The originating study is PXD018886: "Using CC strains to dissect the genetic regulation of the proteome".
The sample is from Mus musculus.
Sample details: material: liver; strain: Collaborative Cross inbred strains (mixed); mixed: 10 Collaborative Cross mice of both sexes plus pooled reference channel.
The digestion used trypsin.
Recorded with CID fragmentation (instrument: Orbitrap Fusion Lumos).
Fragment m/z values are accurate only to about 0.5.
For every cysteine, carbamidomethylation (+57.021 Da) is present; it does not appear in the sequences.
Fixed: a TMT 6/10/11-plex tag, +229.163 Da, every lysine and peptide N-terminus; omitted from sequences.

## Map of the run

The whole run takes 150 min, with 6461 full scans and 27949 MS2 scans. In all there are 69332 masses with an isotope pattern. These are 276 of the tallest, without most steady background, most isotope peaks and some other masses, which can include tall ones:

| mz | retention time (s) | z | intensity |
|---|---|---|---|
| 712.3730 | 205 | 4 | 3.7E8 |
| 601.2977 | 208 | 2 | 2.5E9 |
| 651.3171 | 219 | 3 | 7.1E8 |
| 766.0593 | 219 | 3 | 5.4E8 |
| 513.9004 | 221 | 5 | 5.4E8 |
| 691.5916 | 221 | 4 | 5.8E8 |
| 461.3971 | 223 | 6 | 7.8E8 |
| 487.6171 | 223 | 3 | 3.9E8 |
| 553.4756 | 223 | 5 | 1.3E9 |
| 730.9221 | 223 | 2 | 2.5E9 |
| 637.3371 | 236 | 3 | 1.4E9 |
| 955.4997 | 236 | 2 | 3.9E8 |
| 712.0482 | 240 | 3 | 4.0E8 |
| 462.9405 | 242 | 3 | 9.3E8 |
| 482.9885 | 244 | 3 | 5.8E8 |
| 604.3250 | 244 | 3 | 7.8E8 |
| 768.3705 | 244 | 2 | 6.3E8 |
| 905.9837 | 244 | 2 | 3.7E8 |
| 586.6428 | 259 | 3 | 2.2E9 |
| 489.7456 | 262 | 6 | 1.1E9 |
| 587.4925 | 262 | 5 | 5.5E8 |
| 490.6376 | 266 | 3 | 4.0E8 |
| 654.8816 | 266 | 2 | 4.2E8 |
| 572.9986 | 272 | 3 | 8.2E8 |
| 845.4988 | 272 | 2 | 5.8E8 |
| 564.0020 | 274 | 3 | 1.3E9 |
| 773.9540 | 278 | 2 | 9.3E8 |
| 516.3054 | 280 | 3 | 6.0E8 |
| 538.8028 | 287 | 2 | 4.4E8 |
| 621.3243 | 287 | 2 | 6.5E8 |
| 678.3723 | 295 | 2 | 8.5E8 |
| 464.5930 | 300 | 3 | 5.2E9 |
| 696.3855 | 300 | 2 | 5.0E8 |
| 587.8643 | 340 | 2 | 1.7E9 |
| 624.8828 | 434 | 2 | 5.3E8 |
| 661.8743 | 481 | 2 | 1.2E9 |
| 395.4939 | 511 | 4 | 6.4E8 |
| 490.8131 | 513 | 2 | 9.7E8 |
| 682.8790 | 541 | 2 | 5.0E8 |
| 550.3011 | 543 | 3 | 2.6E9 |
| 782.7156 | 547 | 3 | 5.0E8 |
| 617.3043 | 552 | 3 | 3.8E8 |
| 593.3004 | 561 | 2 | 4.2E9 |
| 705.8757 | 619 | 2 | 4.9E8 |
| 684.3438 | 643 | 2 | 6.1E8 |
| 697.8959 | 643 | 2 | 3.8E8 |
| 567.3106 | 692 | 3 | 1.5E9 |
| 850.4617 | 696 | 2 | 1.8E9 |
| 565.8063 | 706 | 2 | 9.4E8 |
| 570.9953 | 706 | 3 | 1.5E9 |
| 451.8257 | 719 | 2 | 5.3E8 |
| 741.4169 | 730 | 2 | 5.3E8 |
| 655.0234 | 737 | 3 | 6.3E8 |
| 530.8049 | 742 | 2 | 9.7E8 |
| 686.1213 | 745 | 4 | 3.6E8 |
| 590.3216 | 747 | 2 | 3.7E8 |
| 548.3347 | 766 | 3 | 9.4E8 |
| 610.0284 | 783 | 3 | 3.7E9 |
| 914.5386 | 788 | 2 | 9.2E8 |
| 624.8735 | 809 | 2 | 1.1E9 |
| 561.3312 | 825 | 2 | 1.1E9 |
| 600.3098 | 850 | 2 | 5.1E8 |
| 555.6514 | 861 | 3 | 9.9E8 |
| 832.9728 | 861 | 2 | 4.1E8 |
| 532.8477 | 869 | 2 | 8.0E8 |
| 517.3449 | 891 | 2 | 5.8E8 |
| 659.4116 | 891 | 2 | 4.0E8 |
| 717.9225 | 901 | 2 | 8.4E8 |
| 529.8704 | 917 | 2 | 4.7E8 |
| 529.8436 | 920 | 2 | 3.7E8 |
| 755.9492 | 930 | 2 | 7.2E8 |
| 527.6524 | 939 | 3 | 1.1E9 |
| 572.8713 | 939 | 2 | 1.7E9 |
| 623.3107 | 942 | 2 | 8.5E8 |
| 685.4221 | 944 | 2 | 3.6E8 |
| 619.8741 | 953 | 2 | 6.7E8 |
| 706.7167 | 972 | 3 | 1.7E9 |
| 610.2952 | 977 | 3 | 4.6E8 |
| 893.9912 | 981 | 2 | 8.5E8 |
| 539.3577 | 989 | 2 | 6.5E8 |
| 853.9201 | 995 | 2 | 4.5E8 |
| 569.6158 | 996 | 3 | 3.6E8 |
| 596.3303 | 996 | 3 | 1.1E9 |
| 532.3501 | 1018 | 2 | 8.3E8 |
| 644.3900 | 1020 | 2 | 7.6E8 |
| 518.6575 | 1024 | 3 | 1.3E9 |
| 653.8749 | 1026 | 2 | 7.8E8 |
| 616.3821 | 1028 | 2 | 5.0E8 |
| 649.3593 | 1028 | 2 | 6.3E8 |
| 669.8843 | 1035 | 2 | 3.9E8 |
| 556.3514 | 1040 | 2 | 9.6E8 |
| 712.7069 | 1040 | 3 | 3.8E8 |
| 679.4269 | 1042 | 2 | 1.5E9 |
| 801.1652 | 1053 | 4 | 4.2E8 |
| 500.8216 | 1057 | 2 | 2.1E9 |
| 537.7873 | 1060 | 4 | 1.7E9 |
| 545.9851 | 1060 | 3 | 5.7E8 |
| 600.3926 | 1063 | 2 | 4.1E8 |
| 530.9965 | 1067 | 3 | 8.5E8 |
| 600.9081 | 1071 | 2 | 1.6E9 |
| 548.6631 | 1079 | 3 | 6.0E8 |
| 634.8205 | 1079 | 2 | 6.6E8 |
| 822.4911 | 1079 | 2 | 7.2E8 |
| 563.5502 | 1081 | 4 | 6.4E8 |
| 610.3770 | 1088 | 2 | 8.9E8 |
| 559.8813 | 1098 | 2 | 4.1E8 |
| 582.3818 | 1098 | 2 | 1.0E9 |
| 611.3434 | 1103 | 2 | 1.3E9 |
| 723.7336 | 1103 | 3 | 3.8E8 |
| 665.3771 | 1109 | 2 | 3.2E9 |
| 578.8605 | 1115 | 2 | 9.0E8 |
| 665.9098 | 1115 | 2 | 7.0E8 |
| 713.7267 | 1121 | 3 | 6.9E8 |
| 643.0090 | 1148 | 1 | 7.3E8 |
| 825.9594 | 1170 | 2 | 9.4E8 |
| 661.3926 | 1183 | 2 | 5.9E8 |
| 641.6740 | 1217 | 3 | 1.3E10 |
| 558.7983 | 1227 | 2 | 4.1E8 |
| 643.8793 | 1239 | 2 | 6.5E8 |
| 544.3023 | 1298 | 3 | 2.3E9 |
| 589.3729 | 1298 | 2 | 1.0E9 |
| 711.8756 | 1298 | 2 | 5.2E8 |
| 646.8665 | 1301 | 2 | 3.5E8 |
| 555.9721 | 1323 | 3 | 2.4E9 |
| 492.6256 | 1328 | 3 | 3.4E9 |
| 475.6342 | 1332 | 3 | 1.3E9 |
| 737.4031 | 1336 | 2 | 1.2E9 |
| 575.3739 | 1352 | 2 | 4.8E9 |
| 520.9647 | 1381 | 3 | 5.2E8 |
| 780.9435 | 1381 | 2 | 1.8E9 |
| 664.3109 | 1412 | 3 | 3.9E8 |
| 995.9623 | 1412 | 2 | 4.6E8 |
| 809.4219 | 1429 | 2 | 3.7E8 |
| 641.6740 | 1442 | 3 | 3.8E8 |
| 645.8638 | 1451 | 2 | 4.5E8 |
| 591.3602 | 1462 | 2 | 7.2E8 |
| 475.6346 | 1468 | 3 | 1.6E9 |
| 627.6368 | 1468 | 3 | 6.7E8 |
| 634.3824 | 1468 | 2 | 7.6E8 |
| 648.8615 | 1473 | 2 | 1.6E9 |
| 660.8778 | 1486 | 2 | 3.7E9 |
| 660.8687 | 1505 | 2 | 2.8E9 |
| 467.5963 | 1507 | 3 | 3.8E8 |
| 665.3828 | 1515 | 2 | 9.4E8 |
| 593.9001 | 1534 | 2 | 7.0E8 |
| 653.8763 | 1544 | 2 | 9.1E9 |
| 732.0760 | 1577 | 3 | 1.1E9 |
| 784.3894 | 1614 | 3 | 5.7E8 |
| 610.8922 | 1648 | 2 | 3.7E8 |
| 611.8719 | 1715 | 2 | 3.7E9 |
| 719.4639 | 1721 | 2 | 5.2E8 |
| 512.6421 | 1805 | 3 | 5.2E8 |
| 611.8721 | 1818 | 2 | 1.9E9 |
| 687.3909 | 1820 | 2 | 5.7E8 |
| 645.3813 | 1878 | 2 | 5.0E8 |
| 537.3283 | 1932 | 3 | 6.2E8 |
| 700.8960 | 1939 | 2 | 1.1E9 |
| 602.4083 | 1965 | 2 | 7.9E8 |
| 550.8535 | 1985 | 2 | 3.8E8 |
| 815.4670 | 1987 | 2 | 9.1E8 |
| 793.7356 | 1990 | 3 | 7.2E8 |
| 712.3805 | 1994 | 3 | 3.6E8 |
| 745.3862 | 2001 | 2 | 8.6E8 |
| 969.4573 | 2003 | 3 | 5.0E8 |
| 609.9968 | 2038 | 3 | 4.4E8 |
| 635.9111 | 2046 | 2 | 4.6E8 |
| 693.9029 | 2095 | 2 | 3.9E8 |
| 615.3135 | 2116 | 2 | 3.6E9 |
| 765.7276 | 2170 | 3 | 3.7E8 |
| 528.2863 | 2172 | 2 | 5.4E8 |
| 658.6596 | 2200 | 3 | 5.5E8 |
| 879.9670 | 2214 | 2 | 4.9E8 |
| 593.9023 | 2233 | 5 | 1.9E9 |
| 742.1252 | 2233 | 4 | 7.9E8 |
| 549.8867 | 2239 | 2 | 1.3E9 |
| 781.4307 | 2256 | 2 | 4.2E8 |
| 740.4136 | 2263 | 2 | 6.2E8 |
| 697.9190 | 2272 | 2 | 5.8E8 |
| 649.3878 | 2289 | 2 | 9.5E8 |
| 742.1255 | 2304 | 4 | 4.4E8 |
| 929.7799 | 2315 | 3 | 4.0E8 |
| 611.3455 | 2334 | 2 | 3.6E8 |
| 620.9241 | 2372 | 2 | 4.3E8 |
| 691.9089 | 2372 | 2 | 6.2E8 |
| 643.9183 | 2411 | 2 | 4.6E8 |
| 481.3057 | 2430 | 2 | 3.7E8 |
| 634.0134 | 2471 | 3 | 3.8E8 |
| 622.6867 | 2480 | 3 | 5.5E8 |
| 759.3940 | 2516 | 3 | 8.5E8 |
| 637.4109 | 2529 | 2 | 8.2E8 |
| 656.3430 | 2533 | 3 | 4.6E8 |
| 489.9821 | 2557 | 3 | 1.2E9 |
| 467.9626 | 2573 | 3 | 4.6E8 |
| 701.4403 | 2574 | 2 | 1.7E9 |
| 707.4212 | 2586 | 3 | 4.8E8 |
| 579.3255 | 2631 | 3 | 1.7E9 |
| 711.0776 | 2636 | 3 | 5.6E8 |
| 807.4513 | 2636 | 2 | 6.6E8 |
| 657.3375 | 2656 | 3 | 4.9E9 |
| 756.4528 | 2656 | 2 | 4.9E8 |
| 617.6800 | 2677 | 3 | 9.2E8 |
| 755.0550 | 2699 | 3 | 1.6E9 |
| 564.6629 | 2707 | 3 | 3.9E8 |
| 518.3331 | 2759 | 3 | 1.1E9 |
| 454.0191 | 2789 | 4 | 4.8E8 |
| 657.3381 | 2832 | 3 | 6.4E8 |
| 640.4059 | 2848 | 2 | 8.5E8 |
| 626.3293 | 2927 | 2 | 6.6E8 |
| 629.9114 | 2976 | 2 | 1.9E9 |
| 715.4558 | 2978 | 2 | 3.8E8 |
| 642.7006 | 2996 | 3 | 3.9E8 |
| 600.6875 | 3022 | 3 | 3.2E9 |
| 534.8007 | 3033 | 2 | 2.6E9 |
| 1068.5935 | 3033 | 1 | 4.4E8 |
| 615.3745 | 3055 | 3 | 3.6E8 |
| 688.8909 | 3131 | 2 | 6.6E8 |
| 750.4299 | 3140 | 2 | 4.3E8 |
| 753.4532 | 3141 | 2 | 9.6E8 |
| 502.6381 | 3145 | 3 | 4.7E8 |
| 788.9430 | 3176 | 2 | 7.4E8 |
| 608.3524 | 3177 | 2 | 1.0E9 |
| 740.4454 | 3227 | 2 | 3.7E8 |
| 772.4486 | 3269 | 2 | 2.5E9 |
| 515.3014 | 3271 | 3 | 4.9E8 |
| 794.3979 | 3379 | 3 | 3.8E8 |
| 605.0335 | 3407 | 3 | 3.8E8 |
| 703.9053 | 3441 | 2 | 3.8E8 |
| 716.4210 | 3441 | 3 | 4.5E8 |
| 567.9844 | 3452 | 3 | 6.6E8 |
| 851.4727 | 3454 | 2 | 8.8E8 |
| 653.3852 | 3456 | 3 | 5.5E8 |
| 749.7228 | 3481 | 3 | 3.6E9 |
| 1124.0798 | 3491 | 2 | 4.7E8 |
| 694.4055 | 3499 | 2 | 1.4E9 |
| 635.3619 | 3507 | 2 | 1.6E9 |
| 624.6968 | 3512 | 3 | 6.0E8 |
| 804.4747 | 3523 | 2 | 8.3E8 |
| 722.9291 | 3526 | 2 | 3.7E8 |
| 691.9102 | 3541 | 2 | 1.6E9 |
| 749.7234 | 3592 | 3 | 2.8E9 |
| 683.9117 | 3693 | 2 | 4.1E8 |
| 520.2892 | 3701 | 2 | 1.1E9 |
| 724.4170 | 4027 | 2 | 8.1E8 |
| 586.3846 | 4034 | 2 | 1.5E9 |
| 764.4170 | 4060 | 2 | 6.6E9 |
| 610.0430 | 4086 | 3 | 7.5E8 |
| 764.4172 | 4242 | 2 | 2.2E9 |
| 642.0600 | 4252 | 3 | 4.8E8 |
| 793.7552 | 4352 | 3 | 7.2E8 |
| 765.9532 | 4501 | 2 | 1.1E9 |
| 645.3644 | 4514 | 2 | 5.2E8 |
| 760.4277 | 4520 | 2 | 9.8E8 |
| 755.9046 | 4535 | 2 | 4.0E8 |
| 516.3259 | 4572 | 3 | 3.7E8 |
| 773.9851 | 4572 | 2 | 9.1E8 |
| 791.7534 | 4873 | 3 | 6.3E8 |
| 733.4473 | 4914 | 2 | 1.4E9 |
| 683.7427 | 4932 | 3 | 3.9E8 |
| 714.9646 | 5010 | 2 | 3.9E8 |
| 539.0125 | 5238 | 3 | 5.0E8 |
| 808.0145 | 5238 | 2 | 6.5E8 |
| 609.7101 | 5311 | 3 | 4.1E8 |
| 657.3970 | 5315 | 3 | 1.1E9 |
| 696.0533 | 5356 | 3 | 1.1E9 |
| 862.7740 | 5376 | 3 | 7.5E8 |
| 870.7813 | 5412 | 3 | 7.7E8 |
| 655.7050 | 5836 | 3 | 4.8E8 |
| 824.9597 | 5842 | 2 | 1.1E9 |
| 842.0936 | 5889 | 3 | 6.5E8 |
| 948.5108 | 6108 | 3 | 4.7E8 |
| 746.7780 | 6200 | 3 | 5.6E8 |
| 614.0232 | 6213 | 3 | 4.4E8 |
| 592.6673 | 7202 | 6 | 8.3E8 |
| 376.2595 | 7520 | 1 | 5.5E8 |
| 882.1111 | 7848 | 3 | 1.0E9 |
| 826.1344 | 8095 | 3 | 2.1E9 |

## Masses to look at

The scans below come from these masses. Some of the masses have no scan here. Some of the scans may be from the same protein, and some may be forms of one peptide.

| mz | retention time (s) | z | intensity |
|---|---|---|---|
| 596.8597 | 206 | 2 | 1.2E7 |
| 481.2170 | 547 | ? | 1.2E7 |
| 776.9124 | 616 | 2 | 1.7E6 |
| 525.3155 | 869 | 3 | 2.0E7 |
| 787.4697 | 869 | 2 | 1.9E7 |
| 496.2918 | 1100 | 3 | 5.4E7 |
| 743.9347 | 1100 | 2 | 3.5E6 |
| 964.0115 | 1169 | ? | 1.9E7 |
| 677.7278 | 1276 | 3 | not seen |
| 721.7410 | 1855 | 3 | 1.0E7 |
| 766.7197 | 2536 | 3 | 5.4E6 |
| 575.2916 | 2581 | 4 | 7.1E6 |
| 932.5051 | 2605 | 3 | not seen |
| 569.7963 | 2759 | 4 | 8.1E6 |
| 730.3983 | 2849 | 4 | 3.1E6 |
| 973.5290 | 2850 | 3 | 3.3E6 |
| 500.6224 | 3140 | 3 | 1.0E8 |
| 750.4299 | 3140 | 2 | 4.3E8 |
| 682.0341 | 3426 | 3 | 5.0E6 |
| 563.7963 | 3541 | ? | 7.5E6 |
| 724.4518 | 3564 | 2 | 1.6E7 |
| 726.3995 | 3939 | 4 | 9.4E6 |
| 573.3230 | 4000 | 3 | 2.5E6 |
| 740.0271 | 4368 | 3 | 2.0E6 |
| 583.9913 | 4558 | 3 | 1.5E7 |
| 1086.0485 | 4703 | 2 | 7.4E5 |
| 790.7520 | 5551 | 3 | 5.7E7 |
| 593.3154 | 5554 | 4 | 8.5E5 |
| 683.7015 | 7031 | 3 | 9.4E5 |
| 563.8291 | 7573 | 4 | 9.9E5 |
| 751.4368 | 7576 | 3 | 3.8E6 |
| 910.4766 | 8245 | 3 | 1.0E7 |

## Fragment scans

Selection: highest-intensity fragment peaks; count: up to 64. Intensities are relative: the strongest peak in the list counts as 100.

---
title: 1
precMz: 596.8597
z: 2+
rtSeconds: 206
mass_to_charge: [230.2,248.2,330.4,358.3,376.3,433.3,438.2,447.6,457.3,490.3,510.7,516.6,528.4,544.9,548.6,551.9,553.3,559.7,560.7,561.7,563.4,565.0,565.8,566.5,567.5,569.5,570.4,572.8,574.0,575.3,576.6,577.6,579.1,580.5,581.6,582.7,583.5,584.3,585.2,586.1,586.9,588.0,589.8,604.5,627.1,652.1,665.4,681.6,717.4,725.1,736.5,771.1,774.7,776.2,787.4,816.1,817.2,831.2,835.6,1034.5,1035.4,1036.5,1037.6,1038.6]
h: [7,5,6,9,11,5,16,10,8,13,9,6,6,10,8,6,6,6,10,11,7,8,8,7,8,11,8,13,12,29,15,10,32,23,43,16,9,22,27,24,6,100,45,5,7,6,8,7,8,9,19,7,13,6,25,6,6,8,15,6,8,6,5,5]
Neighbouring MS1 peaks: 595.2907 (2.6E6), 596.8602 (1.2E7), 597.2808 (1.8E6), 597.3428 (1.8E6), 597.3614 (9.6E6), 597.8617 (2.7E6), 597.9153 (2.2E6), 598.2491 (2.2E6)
First choice: QVAGTMK
ID confidence: tentative, 55%
Other possibilities: none close
Protein: ATP synthase F(1) complex subunit alpha, mitochondrial (Atp5f1a, Q03265), if the peptide is right
Peaks accounted for: 376.3 -> y1 | 665.4 -> y4 | 736.5 -> y5 | 835.6 -> y6 | 358.3 -> b1 | 457.3 -> b2 | 528.4 -> b3 | 585.2 -> b4 | 490.3 -> y2-NH3 | 567.5 -> b4-H2O | 330.4 -> a1 | 588.0 -> precursor-H2O++

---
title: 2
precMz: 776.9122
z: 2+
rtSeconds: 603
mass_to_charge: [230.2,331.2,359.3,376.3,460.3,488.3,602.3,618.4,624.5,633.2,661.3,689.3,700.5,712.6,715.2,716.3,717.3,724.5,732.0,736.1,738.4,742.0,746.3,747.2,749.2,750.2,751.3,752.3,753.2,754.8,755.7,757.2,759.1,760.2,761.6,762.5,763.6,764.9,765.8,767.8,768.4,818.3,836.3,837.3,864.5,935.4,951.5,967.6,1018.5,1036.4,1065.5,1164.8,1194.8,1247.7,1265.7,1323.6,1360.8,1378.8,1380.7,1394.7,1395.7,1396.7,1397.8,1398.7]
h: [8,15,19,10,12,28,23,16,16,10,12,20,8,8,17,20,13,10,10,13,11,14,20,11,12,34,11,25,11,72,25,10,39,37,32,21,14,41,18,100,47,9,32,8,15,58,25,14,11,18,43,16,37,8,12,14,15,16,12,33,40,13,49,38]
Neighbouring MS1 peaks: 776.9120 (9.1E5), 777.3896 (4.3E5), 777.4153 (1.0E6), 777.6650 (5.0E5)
First choice: EENSFVTQTLR
ID confidence: firm, 99%
Other possibilities: none close
Protein: Tetratricopeptide repeat protein 7A (Ttc7a, Q8BGB2)
Peaks accounted for: 618.4 -> y5 | 864.5 -> y7 | 951.5 -> y8 | 1065.5 -> y9 | 488.3 -> b2 | 602.3 -> b3 | 689.3 -> b4 | 836.3 -> b5 | 935.4 -> b6 | 1036.4 -> b7 | 1265.7 -> b9 | 818.3 -> b5-H2O | 1018.5 -> b7-H2O | 331.2 -> a1 | 460.3 -> a2 | 661.3 -> a4 | 359.3 -> b1 or y6++ | 767.8 -> precursor-H2O++ | 837.3 -> b5 13C

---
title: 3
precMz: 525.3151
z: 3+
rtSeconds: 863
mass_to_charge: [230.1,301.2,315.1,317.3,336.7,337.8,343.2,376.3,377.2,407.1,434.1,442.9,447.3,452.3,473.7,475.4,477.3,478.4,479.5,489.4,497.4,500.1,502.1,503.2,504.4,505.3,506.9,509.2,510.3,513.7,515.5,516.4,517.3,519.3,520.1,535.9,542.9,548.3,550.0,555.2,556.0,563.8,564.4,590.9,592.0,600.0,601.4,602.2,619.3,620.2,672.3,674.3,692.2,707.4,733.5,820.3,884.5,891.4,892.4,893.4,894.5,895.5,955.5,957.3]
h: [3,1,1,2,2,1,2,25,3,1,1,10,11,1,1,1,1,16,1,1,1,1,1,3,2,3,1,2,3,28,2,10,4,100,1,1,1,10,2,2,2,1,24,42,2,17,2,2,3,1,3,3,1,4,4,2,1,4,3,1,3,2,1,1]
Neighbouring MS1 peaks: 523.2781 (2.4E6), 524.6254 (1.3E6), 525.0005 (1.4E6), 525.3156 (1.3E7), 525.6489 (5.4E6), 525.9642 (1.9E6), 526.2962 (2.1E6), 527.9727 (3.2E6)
First choice: NIVEQAAATAK
ID confidence: firm, 99%
Other possibilities: none close
Protein: Epiplakin (Eppk1, Q8R0W0)
Peaks accounted for: 376.3 -> y1 | 447.3 -> y2 | 548.3 -> y3 | 619.3 -> y4 | 442.9 -> b6++ | 478.4 -> b7++ | 513.7 -> b8++ | 564.4 -> b9++ | 600.0 -> b10++ | 601.4 -> y4-H2O | 336.7 -> y5-H2O++ | 590.9 -> b10-H2O++ | 519.3 -> precursor-H2O+++ | 377.2 -> y1 13C | 620.2 -> y4 13C

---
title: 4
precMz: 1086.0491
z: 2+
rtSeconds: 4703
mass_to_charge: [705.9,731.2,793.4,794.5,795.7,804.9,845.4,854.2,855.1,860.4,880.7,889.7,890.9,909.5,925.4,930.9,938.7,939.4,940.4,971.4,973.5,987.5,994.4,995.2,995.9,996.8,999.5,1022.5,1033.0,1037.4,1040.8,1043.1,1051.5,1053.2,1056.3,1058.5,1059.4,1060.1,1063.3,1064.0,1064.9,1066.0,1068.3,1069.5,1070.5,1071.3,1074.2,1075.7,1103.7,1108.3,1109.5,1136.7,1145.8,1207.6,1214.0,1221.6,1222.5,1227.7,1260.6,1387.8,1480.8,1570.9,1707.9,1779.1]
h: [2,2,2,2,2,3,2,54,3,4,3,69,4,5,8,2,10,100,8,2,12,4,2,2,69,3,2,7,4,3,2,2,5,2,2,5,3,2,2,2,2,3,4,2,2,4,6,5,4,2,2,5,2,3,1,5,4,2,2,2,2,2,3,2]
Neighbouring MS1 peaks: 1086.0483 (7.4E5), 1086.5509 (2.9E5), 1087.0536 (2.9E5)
First choice: QGQYSPM[Oxidation]AIEEQVAVIY
ID confidence: fair, 65%
Other possibilities: none close
Protein: ATP synthase F(1) complex subunit alpha, mitochondrial (Atp5f1a, Q03265), if the peptide is right
Peaks accounted for: 793.4 -> b5 | 1037.4 -> b7 | 1221.6 -> b9 | 1222.5 -> b9 13C

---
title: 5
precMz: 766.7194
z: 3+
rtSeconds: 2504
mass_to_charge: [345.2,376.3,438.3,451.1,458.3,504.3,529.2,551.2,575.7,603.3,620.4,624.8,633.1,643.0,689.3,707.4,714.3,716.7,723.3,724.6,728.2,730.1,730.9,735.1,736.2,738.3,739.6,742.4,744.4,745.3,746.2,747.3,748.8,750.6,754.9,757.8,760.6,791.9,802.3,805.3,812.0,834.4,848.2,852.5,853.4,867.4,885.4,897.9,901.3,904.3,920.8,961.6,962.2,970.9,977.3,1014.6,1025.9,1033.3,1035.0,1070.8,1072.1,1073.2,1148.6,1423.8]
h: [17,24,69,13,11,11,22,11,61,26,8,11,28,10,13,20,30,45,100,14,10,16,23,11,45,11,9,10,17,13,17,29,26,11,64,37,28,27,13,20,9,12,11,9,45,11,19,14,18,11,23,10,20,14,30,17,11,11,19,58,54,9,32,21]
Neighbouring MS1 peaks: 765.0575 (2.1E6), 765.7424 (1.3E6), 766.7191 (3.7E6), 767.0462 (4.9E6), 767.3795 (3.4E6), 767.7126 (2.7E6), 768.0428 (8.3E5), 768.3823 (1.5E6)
First choice: DIAFEVEDCDHIVQK and a sodium ion in place of a proton (+21.982 Da), position not fixed by the fragments
ID confidence: good, 90%
Other possibilities: none close
Protein: 4-hydroxyphenylpyruvate dioxygenase (Hpd, P49429)
Peaks accounted for: 376.3 -> y1 | 504.3 -> y2 | 603.3 -> y3 | 716.7 -> y4 | 853.4 -> y5 | 575.7 -> y7++ | 633.1 -> y8++ | 747.3 -> y10++ | 812.0 -> y11++ | 885.4 -> y12++ | 920.8 -> y13++ | 977.3 -> y14++ | 345.2 -> b1 | 458.3 -> b2 | 529.2 -> b3 | 805.3 -> b5 | 904.3 -> b6 | 1033.3 -> b7 | 1148.6 -> b8 | 723.3 -> b10++ | 791.9 -> b11++ | 848.2 -> b12++ | 897.9 -> b13++ | 962.2 -> b14++ | 714.3 -> b10-H2O++

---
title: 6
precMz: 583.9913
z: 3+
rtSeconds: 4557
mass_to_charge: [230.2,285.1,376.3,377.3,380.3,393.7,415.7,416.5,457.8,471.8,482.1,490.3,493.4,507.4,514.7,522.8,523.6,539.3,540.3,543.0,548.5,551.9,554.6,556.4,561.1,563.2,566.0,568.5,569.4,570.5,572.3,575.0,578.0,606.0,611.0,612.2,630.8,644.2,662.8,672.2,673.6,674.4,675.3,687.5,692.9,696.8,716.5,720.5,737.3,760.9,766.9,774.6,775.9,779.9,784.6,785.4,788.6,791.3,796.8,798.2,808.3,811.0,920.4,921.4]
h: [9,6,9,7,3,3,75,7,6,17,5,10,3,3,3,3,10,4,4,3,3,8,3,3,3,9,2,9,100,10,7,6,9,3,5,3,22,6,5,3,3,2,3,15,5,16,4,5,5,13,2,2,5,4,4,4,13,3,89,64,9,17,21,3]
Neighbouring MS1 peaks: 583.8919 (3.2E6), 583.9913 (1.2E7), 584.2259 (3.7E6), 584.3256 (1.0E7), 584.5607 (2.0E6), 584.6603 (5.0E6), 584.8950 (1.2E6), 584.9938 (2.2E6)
First choice: no peptide assigned

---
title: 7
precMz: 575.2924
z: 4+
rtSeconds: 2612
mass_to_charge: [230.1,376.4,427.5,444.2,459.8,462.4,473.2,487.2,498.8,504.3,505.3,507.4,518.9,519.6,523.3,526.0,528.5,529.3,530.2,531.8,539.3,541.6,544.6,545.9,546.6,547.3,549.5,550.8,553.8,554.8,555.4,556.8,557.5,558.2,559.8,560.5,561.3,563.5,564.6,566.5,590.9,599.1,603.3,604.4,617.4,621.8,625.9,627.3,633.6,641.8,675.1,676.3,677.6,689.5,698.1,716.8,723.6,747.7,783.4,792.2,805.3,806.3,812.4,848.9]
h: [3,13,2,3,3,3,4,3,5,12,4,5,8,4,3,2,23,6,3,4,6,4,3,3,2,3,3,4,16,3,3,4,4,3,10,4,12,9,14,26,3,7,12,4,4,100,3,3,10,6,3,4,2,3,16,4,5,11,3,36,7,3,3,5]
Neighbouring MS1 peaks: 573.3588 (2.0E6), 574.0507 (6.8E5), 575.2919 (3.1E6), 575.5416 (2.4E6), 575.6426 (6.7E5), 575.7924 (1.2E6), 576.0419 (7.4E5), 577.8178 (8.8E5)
Same neutral mass as scan 5, at another charge, but 2 min later. A modification may sit on another residue here, which would move the fragments between the two sites. Shared peaks include that scan's b5, b11++, y1, y2, y3 and y10++.
First choice: DIAFEVEDCDHIVQK and a sodium ion in place of a proton (+21.982 Da), position not fixed by the fragments
ID confidence: good, 90%
Other possibilities: none close
Protein: 4-hydroxyphenylpyruvate dioxygenase (Hpd, P49429)
Peaks accounted for: 376.4 -> y1 | 504.3 -> y2 | 603.3 -> y3 | 564.6 -> y7++ | 621.8 -> y8++ | 698.1 -> y9++ | 747.7 -> y10++ | 676.3 -> b4 | 805.3 -> b5 | 528.5 -> b7++ | 792.2 -> b11++ | 505.3 -> y2 13C | 604.4 -> y3 13C | 806.3 -> b5 13C

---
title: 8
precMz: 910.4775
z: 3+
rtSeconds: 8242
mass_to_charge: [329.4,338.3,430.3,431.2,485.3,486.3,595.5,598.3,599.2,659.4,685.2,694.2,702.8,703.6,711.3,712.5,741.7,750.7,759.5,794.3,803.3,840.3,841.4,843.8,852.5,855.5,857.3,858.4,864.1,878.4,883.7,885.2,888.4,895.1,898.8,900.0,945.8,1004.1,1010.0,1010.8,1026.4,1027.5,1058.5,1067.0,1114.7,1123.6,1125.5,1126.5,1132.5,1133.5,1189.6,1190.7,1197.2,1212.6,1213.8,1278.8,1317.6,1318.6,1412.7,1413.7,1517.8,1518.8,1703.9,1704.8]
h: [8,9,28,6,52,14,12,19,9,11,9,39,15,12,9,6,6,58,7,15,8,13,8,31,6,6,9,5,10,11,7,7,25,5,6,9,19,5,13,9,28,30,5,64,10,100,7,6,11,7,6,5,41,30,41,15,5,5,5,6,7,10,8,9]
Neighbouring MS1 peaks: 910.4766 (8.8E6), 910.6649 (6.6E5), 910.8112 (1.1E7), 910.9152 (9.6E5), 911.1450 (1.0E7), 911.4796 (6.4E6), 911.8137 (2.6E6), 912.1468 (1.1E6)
First choice: VTPGTGDFQGQSISVWELLFYR
ID confidence: firm, 99%
Other possibilities: none close
Protein: Epiplakin (Eppk1, Q8R0W0)
Peaks accounted for: 338.3 -> y2 | 485.3 -> y3 | 598.3 -> y4 | 711.3 -> y5 | 840.3 -> y6 | 1026.4 -> y7 | 1125.5 -> y8 | 1212.6 -> y9 | 1412.7 -> y11 | 430.3 -> b2 | 685.2 -> b5 | 857.3 -> b7 | 1132.5 -> b9 | 1189.6 -> b10 | 1317.6 -> b11 | 659.4 -> b11++ | 702.8 -> b12++ | 1517.8 -> b13 | 759.5 -> b13++ | 803.3 -> b14++ | 1703.9 -> b15 | 852.5 -> b15++ | 945.8 -> b16++ | 1010.0 -> b17++ | 1067.0 -> b18++ | 750.7 -> b13-H2O++ | 431.2 -> b2 13C | 486.3 -> y3 13C | 599.2 -> y4 13C | 841.4 -> y6 13C | 858.4 -> b7 13C | 1126.5 -> y8 13C | 1133.5 -> b9 13C | 1190.7 -> b10 13C | 1704.8 -> b15 13C

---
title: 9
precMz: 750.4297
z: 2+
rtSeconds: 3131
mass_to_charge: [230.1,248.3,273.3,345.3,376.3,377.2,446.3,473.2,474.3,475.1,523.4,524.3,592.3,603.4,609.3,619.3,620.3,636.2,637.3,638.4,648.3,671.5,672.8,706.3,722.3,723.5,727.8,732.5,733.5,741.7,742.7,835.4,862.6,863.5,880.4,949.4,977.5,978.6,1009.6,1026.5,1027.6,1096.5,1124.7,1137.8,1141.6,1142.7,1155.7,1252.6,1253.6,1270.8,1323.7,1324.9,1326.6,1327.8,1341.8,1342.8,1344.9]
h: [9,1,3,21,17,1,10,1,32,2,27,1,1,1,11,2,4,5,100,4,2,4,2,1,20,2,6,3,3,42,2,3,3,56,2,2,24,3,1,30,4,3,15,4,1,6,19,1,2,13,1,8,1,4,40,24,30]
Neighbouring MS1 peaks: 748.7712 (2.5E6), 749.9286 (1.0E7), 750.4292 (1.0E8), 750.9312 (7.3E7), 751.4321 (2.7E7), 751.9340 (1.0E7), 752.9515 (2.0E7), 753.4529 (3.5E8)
First choice: DEYLLNFK
ID confidence: firm, 99%
Other possibilities: none close
Protein: Amine sulfotransferase (Sult3a1, O35403)
Peaks accounted for: 376.3 -> y1 | 523.4 -> y2 | 1026.5 -> y6 | 1155.7 -> y7 | 345.3 -> b1 | 474.3 -> b2 | 637.3 -> b3 | 977.5 -> b6 | 1124.7 -> b7 | 446.3 -> a2 | 609.3 -> a3 | 722.3 -> a4 | 863.5 -> y5 or b5 | 741.7 -> precursor-H2O++ | 377.2 -> y1 13C | 475.1 -> b2 13C | 524.3 -> y2 13C | 638.4 -> b3 13C | 978.6 -> b6 13C | 1027.6 -> y6 13C

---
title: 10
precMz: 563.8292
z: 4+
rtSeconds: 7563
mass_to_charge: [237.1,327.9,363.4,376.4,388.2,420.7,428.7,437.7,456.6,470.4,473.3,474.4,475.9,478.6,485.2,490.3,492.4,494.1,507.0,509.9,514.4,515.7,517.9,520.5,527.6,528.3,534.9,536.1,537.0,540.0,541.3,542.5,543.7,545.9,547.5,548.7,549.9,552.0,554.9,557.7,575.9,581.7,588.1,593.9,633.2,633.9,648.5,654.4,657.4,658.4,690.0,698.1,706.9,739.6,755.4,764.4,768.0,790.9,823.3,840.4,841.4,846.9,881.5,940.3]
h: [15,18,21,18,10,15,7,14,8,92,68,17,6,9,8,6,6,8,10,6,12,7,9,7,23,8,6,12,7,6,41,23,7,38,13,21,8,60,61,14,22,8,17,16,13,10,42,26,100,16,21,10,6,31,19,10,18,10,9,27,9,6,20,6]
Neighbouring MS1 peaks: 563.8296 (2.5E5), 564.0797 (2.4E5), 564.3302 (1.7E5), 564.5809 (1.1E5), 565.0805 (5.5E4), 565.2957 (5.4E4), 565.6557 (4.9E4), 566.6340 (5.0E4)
First choice: TPLIADVYYIVGGTSPK
ID confidence: firm, 99%
Other possibilities: none close
Protein: N-acylethanolamine-hydrolyzing acid amidase (Naaa, Q9D7V9)
Peaks accounted for: 376.4 -> y1 | 473.3 -> y2 | 388.2 -> y6++ | 437.7 -> y7++ | 575.9 -> y9++ | 657.4 -> y10++ | 706.9 -> y11++ | 764.4 -> y12++ | 541.3 -> b3 | 654.4 -> b4 | 840.4 -> b6 | 470.4 -> b7++ | 552.0 -> b8++ | 633.2 -> b9++ | 690.0 -> b10++ | 739.6 -> b11++ | 768.0 -> b12++ | 846.9 -> b14++ | 648.5 -> y10-H2O++ | 881.5 -> b15-H2O++ | 474.4 -> y2 13C | 841.4 -> b6 13C

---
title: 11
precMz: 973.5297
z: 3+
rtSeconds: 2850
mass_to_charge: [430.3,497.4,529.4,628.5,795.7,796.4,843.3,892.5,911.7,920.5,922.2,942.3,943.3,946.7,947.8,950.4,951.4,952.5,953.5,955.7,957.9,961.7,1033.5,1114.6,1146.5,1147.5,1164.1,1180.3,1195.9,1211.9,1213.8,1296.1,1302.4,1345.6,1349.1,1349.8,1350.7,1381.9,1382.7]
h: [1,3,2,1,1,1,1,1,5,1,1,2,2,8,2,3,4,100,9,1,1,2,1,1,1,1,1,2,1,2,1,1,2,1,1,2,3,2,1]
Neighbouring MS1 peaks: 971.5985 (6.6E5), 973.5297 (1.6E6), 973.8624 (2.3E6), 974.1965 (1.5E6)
First choice: SIVVTNYEESIKM[Oxidation]PINEPAPGR
ID confidence: good, 90%
Other possibilities: none close
Protein: 4-hydroxyphenylpyruvate dioxygenase (Hpd, P49429)
Peaks accounted for: 497.4 -> y5 | 950.4 -> y9 | 529.4 -> b3 | 911.7 -> b12++ | 1211.9 -> b17++

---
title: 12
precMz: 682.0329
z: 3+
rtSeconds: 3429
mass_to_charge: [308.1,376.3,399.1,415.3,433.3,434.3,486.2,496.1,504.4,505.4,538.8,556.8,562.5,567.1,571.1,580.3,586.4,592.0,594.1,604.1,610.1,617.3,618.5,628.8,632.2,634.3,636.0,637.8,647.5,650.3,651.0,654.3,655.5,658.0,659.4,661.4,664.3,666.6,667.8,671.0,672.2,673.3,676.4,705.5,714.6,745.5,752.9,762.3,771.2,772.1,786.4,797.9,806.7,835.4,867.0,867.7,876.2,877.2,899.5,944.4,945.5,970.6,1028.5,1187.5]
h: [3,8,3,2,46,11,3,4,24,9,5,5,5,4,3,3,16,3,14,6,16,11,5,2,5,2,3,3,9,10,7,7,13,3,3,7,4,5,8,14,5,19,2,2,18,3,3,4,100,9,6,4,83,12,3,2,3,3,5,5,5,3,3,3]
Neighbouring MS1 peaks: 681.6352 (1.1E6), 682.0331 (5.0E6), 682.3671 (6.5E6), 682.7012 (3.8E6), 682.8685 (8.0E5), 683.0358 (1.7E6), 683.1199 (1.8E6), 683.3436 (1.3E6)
First choice: DPETGFYM[Oxidation]LQLAGK
ID confidence: firm, 99%
Other possibilities: none close
Protein: Epiplakin (Eppk1, Q8R0W0)
Peaks accounted for: 376.3 -> y1 | 433.3 -> y2 | 504.4 -> y3 | 617.3 -> y4 | 745.5 -> y5 | 594.1 -> b8++ | 650.3 -> b9++ | 714.6 -> b10++ | 771.2 -> b11++ | 806.7 -> b12++ | 835.4 -> b13++ | 415.3 -> y2-H2O | 654.3 -> b4-H2O | 434.3 -> y2 13C | 505.4 -> y3 13C | 618.5 -> y4 13C

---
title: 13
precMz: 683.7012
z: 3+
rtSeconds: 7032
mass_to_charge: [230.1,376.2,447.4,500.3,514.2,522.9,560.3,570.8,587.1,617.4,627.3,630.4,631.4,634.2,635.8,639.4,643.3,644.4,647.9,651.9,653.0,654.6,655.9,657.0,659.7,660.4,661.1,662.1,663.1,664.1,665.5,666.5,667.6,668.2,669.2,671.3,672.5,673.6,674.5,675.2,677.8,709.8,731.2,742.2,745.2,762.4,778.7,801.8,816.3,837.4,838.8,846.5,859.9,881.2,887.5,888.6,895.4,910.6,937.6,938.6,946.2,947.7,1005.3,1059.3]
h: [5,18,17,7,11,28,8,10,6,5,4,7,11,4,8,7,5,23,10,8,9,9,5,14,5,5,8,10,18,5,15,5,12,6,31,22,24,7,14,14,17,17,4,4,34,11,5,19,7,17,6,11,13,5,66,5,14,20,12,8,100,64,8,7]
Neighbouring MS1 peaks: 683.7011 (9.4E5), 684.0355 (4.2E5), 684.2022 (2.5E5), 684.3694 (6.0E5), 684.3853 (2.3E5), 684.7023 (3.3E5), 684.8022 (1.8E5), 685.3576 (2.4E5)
First choice: TSMNVNEIFMAIAK with a sodium ion in place of a proton (+21.982 Da); the site is not settled
ID confidence: good, 90%
Other possibilities: none close
Protein: Ras-related protein Rab-5A (Rab5a, Q9CQD1)
Peaks accounted for: 376.2 -> y1 | 447.4 -> y2 | 560.3 -> y3 | 631.4 -> y4 | 816.3 -> y12++ | 859.9 -> y13++ | 663.1 -> b4 | 514.2 -> b7++ | 570.8 -> b8++ | 709.8 -> b10++ | 745.2 -> b11++ | 801.8 -> b12++ | 837.4 -> b13++ | 644.4 -> y9++ or b9++ | 762.4 -> y5 or b5 | 677.8 -> precursor-H2O+++ | 664.1 -> b4 13C

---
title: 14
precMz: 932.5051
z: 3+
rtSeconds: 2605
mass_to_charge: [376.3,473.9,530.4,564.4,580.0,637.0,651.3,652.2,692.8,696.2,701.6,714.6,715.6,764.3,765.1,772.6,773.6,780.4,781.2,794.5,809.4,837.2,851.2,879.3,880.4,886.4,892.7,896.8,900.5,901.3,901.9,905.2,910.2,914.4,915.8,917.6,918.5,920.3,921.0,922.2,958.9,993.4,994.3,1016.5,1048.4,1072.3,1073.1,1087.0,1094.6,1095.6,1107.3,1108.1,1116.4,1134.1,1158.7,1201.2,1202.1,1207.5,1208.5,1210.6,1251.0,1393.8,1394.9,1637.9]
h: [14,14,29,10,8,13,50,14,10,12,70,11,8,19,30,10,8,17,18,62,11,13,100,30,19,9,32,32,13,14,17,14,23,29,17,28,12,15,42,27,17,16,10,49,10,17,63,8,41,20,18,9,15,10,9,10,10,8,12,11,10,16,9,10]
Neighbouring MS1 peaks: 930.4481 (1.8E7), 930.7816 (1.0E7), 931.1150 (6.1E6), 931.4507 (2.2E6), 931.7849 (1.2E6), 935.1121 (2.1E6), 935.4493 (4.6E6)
First choice: HQSNIHLVNEWITN[Deamidated]DISSTK
ID confidence: tentative, 40%
Other possibilities: HQSNIHLVNEWITNDISSTK at M+1 (speculative, 25%); HQSNIHLVN[Deamidated]EWITNDISSTK (speculative, 25%)
The extra dalton could be deamidation or an isotope peak.
Protein: Nicotinamide/nicotinic acid mononucleotide adenylyltransferase 1 (Nmnat1, Q9EPA7)
Peaks accounted for (top candidate): 376.3 -> y1 | 564.4 -> y3 | 651.3 -> y4 | 764.3 -> y5 | 879.3 -> y6 | 1208.5 -> y9 | 1637.9 -> y12 | 696.2 -> b4 | 809.4 -> b5 | 473.9 -> b6++ | 530.4 -> b7++ | 1158.7 -> b8 | 580.0 -> b8++ | 637.0 -> b9++ | 701.6 -> b10++ | 794.5 -> b11++ | 851.2 -> b12++ | 901.9 -> b13++ | 958.9 -> b14++ | 1016.5 -> b15++ | 1073.1 -> b16++ | 1116.4 -> b17++ | 1210.6 -> b19++ | 652.2 -> y4 13C | 880.4 -> y6 13C

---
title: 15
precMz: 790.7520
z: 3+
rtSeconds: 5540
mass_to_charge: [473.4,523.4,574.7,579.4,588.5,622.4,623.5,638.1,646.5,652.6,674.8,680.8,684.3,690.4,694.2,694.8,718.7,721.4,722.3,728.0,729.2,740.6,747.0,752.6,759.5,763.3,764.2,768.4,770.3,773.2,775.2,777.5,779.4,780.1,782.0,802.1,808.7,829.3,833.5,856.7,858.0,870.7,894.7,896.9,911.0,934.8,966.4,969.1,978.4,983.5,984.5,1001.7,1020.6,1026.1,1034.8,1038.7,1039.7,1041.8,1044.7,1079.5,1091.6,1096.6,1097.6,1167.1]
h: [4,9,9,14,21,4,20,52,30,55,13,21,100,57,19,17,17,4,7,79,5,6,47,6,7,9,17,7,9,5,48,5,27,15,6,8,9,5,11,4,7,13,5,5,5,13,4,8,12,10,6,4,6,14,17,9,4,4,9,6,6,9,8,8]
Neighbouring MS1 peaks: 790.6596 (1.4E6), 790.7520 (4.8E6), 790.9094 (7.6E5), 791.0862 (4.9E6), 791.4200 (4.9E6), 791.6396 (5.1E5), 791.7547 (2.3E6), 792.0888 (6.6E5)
First choice: FENAFLSHVISQHQSLLGN
ID confidence: firm, 99%
Other possibilities: none close
Protein: ATP synthase F(1) complex subunit alpha, mitochondrial (Atp5f1a, Q03265)
Peaks accounted for: 768.4 -> y7 | 983.5 -> y9 | 1096.6 -> y10 | 1038.7 -> b7 | 588.5 -> b8++ | 638.1 -> b9++ | 694.8 -> b10++ | 802.1 -> b12++ | 870.7 -> b13++ | 934.8 -> b14++ | 623.5 -> b14+++ | 978.4 -> b15++ | 652.6 -> b15+++ | 1034.8 -> b16++ | 690.4 -> b16+++ | 728.0 -> b17+++ | 747.0 -> b18+++ | 1020.6 -> b7-H2O | 969.1 -> b15-H2O++ | 984.5 -> y9 13C | 1039.7 -> b7 13C

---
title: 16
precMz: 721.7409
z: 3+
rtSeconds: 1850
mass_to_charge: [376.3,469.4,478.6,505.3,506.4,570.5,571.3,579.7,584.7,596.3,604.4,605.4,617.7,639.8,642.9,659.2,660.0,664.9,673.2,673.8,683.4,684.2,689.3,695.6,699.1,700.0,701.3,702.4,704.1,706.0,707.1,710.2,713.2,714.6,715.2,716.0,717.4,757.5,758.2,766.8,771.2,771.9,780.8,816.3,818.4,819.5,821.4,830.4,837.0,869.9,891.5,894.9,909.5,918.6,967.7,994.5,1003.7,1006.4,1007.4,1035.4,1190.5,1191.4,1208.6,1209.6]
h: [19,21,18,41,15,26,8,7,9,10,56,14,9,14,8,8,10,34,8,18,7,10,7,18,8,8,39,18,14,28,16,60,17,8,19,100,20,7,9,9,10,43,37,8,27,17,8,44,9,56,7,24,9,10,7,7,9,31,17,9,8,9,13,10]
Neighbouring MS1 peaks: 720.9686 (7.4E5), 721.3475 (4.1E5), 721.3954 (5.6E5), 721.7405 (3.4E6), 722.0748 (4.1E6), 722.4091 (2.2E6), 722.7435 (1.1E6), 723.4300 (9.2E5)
First choice: VLQTYGDTTHTLVEK
ID confidence: firm, 99%
Other possibilities: none close
Protein: 4-hydroxyphenylpyruvate dioxygenase (Hpd, P49429)
Peaks accounted for: 376.3 -> y1 | 505.3 -> y2 | 604.4 -> y3 | 717.4 -> y4 | 818.4 -> y5 | 579.7 -> y8++ | 891.5 -> b6 | 1006.4 -> b7 | 1208.6 -> b9 | 673.8 -> b10++ | 780.8 -> b12++ | 830.4 -> b13++ | 894.9 -> b14++ | 1190.5 -> b9-H2O | 716.0 -> precursor-H2O+++ | 506.4 -> y2 13C | 605.4 -> y3 13C | 819.5 -> y5 13C | 1007.4 -> b7 13C | 1209.6 -> b9 13C

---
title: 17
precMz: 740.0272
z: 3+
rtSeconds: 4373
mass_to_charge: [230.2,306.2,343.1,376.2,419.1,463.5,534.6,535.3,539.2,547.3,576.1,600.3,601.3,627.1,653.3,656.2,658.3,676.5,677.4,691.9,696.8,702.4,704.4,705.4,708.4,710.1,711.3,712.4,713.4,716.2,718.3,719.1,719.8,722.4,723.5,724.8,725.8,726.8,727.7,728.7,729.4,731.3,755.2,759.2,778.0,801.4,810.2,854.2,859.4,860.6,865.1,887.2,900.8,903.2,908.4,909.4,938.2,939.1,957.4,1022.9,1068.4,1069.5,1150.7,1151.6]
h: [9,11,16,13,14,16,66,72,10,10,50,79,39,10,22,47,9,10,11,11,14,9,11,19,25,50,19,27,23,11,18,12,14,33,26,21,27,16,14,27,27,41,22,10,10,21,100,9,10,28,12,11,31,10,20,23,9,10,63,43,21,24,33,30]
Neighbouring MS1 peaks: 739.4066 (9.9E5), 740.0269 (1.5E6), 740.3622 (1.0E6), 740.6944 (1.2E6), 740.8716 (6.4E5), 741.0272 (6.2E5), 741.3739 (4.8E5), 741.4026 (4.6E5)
First choice: LPCPPNCPDEVYQLMR
ID confidence: firm, 99%
Other possibilities: none close
Protein: Tyrosine-protein kinase JAK1 (Jak1, P52332)
Peaks accounted for: 306.2 -> y2 | 419.1 -> y3 | 547.3 -> y4 | 710.1 -> y5 | 1150.7 -> y9 | 576.1 -> y9++ | 656.2 -> y10++ | 810.2 -> y13++ | 343.1 -> b1 | 600.3 -> b3 | 908.4 -> b6 | 1068.4 -> b7 | 705.4 -> b10++ | 755.2 -> b11++ | 900.8 -> b13++ | 957.4 -> b14++ | 1022.9 -> b15++ | 938.2 -> y7 or y15++ | 601.3 -> b3 13C | 1151.6 -> y9 13C

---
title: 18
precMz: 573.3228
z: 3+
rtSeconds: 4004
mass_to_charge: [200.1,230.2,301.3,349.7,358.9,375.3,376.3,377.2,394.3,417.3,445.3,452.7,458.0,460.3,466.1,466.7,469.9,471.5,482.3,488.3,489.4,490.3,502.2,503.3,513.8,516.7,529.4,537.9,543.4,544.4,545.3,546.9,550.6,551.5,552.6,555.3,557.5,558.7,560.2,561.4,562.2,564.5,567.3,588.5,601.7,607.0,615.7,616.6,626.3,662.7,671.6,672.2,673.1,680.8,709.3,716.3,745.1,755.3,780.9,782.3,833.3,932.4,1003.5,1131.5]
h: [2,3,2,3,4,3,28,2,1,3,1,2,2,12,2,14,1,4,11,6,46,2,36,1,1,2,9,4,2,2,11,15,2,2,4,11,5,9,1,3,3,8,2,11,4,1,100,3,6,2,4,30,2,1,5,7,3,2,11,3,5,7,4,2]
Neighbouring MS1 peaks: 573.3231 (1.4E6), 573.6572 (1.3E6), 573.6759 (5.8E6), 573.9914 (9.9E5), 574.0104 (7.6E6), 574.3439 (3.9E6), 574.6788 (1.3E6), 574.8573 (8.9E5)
First choice: no confident match

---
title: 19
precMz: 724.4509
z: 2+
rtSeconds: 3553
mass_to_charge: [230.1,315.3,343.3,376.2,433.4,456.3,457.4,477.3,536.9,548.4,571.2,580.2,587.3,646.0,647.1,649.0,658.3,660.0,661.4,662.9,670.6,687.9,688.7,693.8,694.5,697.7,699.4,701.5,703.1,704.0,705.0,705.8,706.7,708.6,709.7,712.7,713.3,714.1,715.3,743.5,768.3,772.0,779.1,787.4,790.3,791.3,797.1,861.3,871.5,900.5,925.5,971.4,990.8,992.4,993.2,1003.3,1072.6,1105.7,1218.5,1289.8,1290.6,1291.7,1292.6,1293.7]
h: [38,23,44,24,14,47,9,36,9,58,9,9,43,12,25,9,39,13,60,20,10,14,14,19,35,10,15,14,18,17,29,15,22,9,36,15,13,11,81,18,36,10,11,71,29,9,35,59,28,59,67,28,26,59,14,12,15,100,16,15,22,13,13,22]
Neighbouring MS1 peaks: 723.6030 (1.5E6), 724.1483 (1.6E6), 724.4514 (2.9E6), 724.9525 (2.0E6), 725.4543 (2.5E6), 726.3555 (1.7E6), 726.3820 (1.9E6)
First choice: IIMAELATK
ID confidence: firm, 99%
Other possibilities: none close
Protein: Nicotinamide/nicotinic acid mononucleotide adenylyltransferase 1 (Nmnat1, Q9EPA7)
Peaks accounted for: 376.2 -> y1 | 477.3 -> y2 | 548.4 -> y3 | 661.4 -> y4 | 790.3 -> y5 | 861.3 -> y6 | 992.4 -> y7 | 1105.7 -> y8 | 343.3 -> b1 | 456.3 -> b2 | 587.3 -> b3 | 658.3 -> b4 | 787.4 -> b5 | 900.5 -> b6 | 971.4 -> b7 | 1072.6 -> b8 | 315.3 -> a1 | 715.3 -> precursor-H2O++ | 457.4 -> b2 13C | 791.3 -> y5 13C | 993.2 -> y7 13C

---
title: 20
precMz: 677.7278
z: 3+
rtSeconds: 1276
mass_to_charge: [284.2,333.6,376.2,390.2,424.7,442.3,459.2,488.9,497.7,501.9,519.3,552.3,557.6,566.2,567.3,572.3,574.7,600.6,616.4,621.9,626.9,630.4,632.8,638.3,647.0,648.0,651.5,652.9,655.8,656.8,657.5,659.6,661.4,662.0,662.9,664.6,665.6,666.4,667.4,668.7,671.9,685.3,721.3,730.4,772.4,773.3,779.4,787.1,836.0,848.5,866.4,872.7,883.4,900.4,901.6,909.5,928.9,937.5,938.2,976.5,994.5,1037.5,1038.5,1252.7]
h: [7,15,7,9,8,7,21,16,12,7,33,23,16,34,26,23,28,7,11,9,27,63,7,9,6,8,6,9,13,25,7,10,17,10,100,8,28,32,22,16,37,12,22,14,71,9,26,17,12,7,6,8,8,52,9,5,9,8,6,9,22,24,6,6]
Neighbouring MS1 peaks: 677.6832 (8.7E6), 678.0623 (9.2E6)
First choice: LSHVISQHQSLLGNIR
ID confidence: firm, 99%
Other possibilities: none close
Protein: ATP synthase F(1) complex subunit alpha, mitochondrial (Atp5f1a, Q03265)
Peaks accounted for: 459.2 -> y4 | 572.3 -> y5 | 685.3 -> y6 | 772.4 -> y7 | 900.4 -> y8 | 1037.5 -> y9 | 519.3 -> y9++ | 1252.7 -> y11 | 626.9 -> y11++ | 284.2 -> b3++ | 666.4 -> b4 | 333.6 -> b4++ | 779.4 -> b5 | 390.2 -> b5++ | 866.4 -> b6 | 994.5 -> b7 | 497.7 -> b7++ | 566.2 -> b8++ | 630.4 -> b9++ | 730.4 -> b11++ | 787.1 -> b12++ | 872.7 -> b14++ | 928.9 -> b15++ | 883.4 -> y8-NH3 | 836.0 -> y15-H2O++ | 848.5 -> b6-H2O | 976.5 -> b7-H2O | 721.3 -> b11-H2O++ | 638.3 -> a4 | 671.9 -> precursor-H2O+++ | 773.3 -> y7 13C | 901.6 -> y8 13C | 1038.5 -> y9 13C

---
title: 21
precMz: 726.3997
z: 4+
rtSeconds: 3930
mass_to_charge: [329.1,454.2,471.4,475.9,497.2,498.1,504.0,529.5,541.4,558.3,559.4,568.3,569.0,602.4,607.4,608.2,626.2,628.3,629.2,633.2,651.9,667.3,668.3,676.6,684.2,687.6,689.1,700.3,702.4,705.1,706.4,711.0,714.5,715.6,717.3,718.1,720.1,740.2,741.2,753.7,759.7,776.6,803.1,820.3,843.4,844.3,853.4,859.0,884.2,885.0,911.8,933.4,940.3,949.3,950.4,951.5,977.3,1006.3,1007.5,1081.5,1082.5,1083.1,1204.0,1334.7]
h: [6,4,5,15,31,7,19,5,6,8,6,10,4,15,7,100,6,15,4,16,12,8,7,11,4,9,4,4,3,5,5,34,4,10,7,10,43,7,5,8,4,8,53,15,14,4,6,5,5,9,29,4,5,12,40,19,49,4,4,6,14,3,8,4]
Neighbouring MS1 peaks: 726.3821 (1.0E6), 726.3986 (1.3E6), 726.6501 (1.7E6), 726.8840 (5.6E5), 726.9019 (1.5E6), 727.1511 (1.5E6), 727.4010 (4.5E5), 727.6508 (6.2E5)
Against scan 11, this peptide measures about 16.00 Da lighter. Recurring here: that scan's b3, b12++, y5 and y9. Moved by the same mass, divided by the ion's charge: scan 11's b17++ to 1204.0.
First choice: SIVVTNYEESIKMPINEPAPGR
ID confidence: firm, 99%
Other possibilities: none close
Protein: 4-hydroxyphenylpyruvate dioxygenase (Hpd, P49429)
Peaks accounted for: 329.1 -> y3 | 497.2 -> y5 | 626.2 -> y6 | 740.2 -> y7 | 853.4 -> y8 | 950.4 -> y9 | 475.9 -> y9++ | 1081.5 -> y10 | 720.1 -> y11++ | 776.6 -> y12++ | 820.3 -> y13++ | 949.3 -> y15++ | 687.6 -> y16+++ | 529.5 -> b3 | 628.3 -> b4 | 843.4 -> b6 | 1006.3 -> b7 | 504.0 -> b7++ | 568.3 -> b8++ | 676.6 -> b10++ | 911.8 -> b12++ | 977.3 -> b13++ | 1082.5 -> b15++ | 1204.0 -> b17++ | 933.4 -> y9-NH3 | 711.0 -> y11-H2O++ | 1334.7 -> b10-NH3 | 608.2 -> y6-H2O or b12+++ | 498.1 -> y5 13C | 629.2 -> b4 13C | 844.3 -> b6 13C | 951.5 -> y9 13C

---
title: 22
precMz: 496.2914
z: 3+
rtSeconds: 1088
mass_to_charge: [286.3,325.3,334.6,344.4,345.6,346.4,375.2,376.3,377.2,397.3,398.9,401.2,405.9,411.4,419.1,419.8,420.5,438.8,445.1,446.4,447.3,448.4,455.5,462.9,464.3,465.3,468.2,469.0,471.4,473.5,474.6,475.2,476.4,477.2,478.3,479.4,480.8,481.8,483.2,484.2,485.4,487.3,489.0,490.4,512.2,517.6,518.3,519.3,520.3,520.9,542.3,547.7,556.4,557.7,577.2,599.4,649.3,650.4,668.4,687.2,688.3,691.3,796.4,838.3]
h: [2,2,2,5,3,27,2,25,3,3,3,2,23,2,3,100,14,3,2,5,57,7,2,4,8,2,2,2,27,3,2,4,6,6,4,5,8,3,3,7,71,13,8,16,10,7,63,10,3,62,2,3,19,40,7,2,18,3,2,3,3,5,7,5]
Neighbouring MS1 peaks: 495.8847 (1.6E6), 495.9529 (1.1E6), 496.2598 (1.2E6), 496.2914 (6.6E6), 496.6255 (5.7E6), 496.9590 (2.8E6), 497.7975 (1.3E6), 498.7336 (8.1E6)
First choice: PHINFMAAK
ID confidence: firm, 99%
Other possibilities: none close
Protein: Insulin-degrading enzyme (Ide, Q9JHR7)
Peaks accounted for: 376.3 -> y1 | 447.3 -> y2 | 518.3 -> y3 | 649.3 -> y4 | 796.4 -> y5 | 464.3 -> b2 | 346.4 -> b4++ | 419.8 -> b5++ | 485.4 -> b6++ | 520.9 -> b7++ | 556.4 -> b8++ | 490.4 -> precursor-H2O+++ | 377.2 -> y1 13C | 448.4 -> y2 13C | 465.3 -> b2 13C | 519.3 -> y3 13C | 650.4 -> y4 13C

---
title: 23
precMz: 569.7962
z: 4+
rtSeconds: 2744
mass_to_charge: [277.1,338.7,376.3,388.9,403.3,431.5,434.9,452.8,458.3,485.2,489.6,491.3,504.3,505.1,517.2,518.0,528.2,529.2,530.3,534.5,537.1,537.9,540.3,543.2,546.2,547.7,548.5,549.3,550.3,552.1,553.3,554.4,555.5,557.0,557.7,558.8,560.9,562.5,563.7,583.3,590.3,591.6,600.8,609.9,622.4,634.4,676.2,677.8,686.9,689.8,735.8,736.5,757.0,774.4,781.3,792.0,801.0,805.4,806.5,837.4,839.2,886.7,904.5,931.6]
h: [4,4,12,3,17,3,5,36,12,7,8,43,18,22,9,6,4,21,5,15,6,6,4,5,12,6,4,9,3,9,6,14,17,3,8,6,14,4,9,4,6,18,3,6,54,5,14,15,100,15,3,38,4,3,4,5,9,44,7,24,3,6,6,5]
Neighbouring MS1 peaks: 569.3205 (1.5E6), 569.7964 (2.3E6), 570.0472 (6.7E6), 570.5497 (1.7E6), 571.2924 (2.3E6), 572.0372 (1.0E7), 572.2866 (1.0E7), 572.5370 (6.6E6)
Against scan 5, this peptide measures about 21.98 Da lighter. The peaks in common include scan 5's b3, b5, b6, y1 and y2. Moved by the same mass, divided by the ion's charge: scan 5's b12++ to 837.4, y8++ to 622.4, y10++ to 736.5, y11++ to 801.0.
First choice: DIAFEVEDCDHIVQK
ID confidence: firm, 99%
Other possibilities: none close
Protein: 4-hydroxyphenylpyruvate dioxygenase (Hpd, P49429)
Peaks accounted for: 376.3 -> y1 | 504.3 -> y2 | 622.4 -> y8++ | 686.9 -> y9++ | 736.5 -> y10++ | 491.3 -> y10+++ | 801.0 -> y11++ | 534.5 -> y11+++ | 529.2 -> b3 | 676.2 -> b4 | 805.4 -> b5 | 403.3 -> b5++ | 904.5 -> b6 | 517.2 -> b7++ | 837.4 -> b12++ | 677.8 -> y9-H2O++ | 458.3 -> b2 or y9+++ | 530.3 -> b3 13C | 806.5 -> b5 13C

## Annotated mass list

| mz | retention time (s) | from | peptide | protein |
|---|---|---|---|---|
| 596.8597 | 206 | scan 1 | QVAGTMK (uncertain) | Atp5f1a, if the peptide is right |
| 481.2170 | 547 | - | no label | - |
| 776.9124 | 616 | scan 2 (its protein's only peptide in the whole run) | EENSFVTQTLR | Ttc7a (rests on one peptide) |
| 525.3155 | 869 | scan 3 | NIVEQAAATAK | Eppk1 |
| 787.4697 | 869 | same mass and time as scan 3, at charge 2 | NIVEQAAATAK | Eppk1 |
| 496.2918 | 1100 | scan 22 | PHINFMAAK | Ide |
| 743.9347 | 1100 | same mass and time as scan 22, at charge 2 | PHINFMAAK | Ide |
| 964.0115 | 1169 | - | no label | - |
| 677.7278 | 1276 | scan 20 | LSHVISQHQSLLGNIR | Atp5f1a |
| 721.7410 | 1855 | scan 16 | VLQTYGDTTHTLVEK | Hpd |
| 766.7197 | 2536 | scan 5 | DIAFEVEDCDHIVQK with a sodium ion in place of a proton (+21.982 Da) (unlocalised) | Hpd |
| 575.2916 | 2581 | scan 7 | DIAFEVEDCDHIVQK + a sodium ion in place of a proton (+21.982 Da) (site open) | Hpd |
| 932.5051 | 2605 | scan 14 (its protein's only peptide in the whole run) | HQSNIHLVNEWITN[Deamidated]DISSTK (uncertain) | Nmnat1 (rests on one peptide) |
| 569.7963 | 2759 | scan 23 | DIAFEVEDCDHIVQK | Hpd |
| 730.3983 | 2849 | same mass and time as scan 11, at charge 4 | SIVVTNYEESIKM[Oxidation]PINEPAPGR | Hpd |
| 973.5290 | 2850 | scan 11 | SIVVTNYEESIKM[Oxidation]PINEPAPGR | Hpd |
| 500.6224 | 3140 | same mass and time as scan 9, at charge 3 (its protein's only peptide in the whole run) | DEYLLNFK | Sult3a1 (rests on one peptide) |
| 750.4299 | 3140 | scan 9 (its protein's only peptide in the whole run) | DEYLLNFK | Sult3a1 (rests on one peptide) |
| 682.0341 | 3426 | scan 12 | DPETGFYM[Oxidation]LQLAGK | Eppk1 |
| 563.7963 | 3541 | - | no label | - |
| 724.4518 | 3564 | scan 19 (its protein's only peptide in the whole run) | IIMAELATK | Nmnat1 (rests on one peptide) |
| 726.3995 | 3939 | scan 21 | SIVVTNYEESIKMPINEPAPGR | Hpd |
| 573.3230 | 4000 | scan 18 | no label | - |
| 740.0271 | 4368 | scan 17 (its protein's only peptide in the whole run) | LPCPPNCPDEVYQLMR | Jak1 (rests on one peptide) |
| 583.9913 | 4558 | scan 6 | no label | - |
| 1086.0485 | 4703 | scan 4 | QGQYSPM[Oxidation]AIEEQVAVIY (uncertain) | Atp5f1a, if the peptide is right |
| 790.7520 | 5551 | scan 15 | FENAFLSHVISQHQSLLGN | Atp5f1a |
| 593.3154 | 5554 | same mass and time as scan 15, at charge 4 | FENAFLSHVISQHQSLLGN | Atp5f1a |
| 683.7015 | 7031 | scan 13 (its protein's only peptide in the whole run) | TSMNVNEIFMAIAK + a sodium ion in place of a proton (+21.982 Da) (site open) | Rab5a (rests on one peptide) |
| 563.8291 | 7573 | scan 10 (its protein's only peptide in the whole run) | TPLIADVYYIVGGTSPK | Naaa (rests on one peptide) |
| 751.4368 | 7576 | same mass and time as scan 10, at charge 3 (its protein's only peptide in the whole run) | TPLIADVYYIVGGTSPK | Naaa (rests on one peptide) |
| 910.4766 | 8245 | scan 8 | VTPGTGDFQGQSISVWELLFYR | Eppk1 |

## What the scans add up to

- Scans 3, 8 and 12: 3 peptides of Epiplakin (Eppk1, Q8R0W0). These scans cover residues 555-565, 2415-2428 and 2448-2469 of its 6548 residues.
- Scans 5, 7, 11, 16, 21 and 23: 3 peptides of 4-hydroxyphenylpyruvate dioxygenase (Hpd, P49429). These scans cover residues 95-109, 135-149 and 226-247 of its 393 residues.
- Scans 14 and 19: 2 peptides of Nicotinamide/nicotinic acid mononucleotide adenylyltransferase 1 (Nmnat1, Q9EPA7). These scans cover residues 67-75 and 207-226 of its 285 residues.
- Scans 15 and 20: 2 peptides of ATP synthase F(1) complex subunit alpha, mitochondrial (Atp5f1a, Q03265). These scans cover residues 507-527 of its 553 residues. Scans 1 and 4 may belong here too.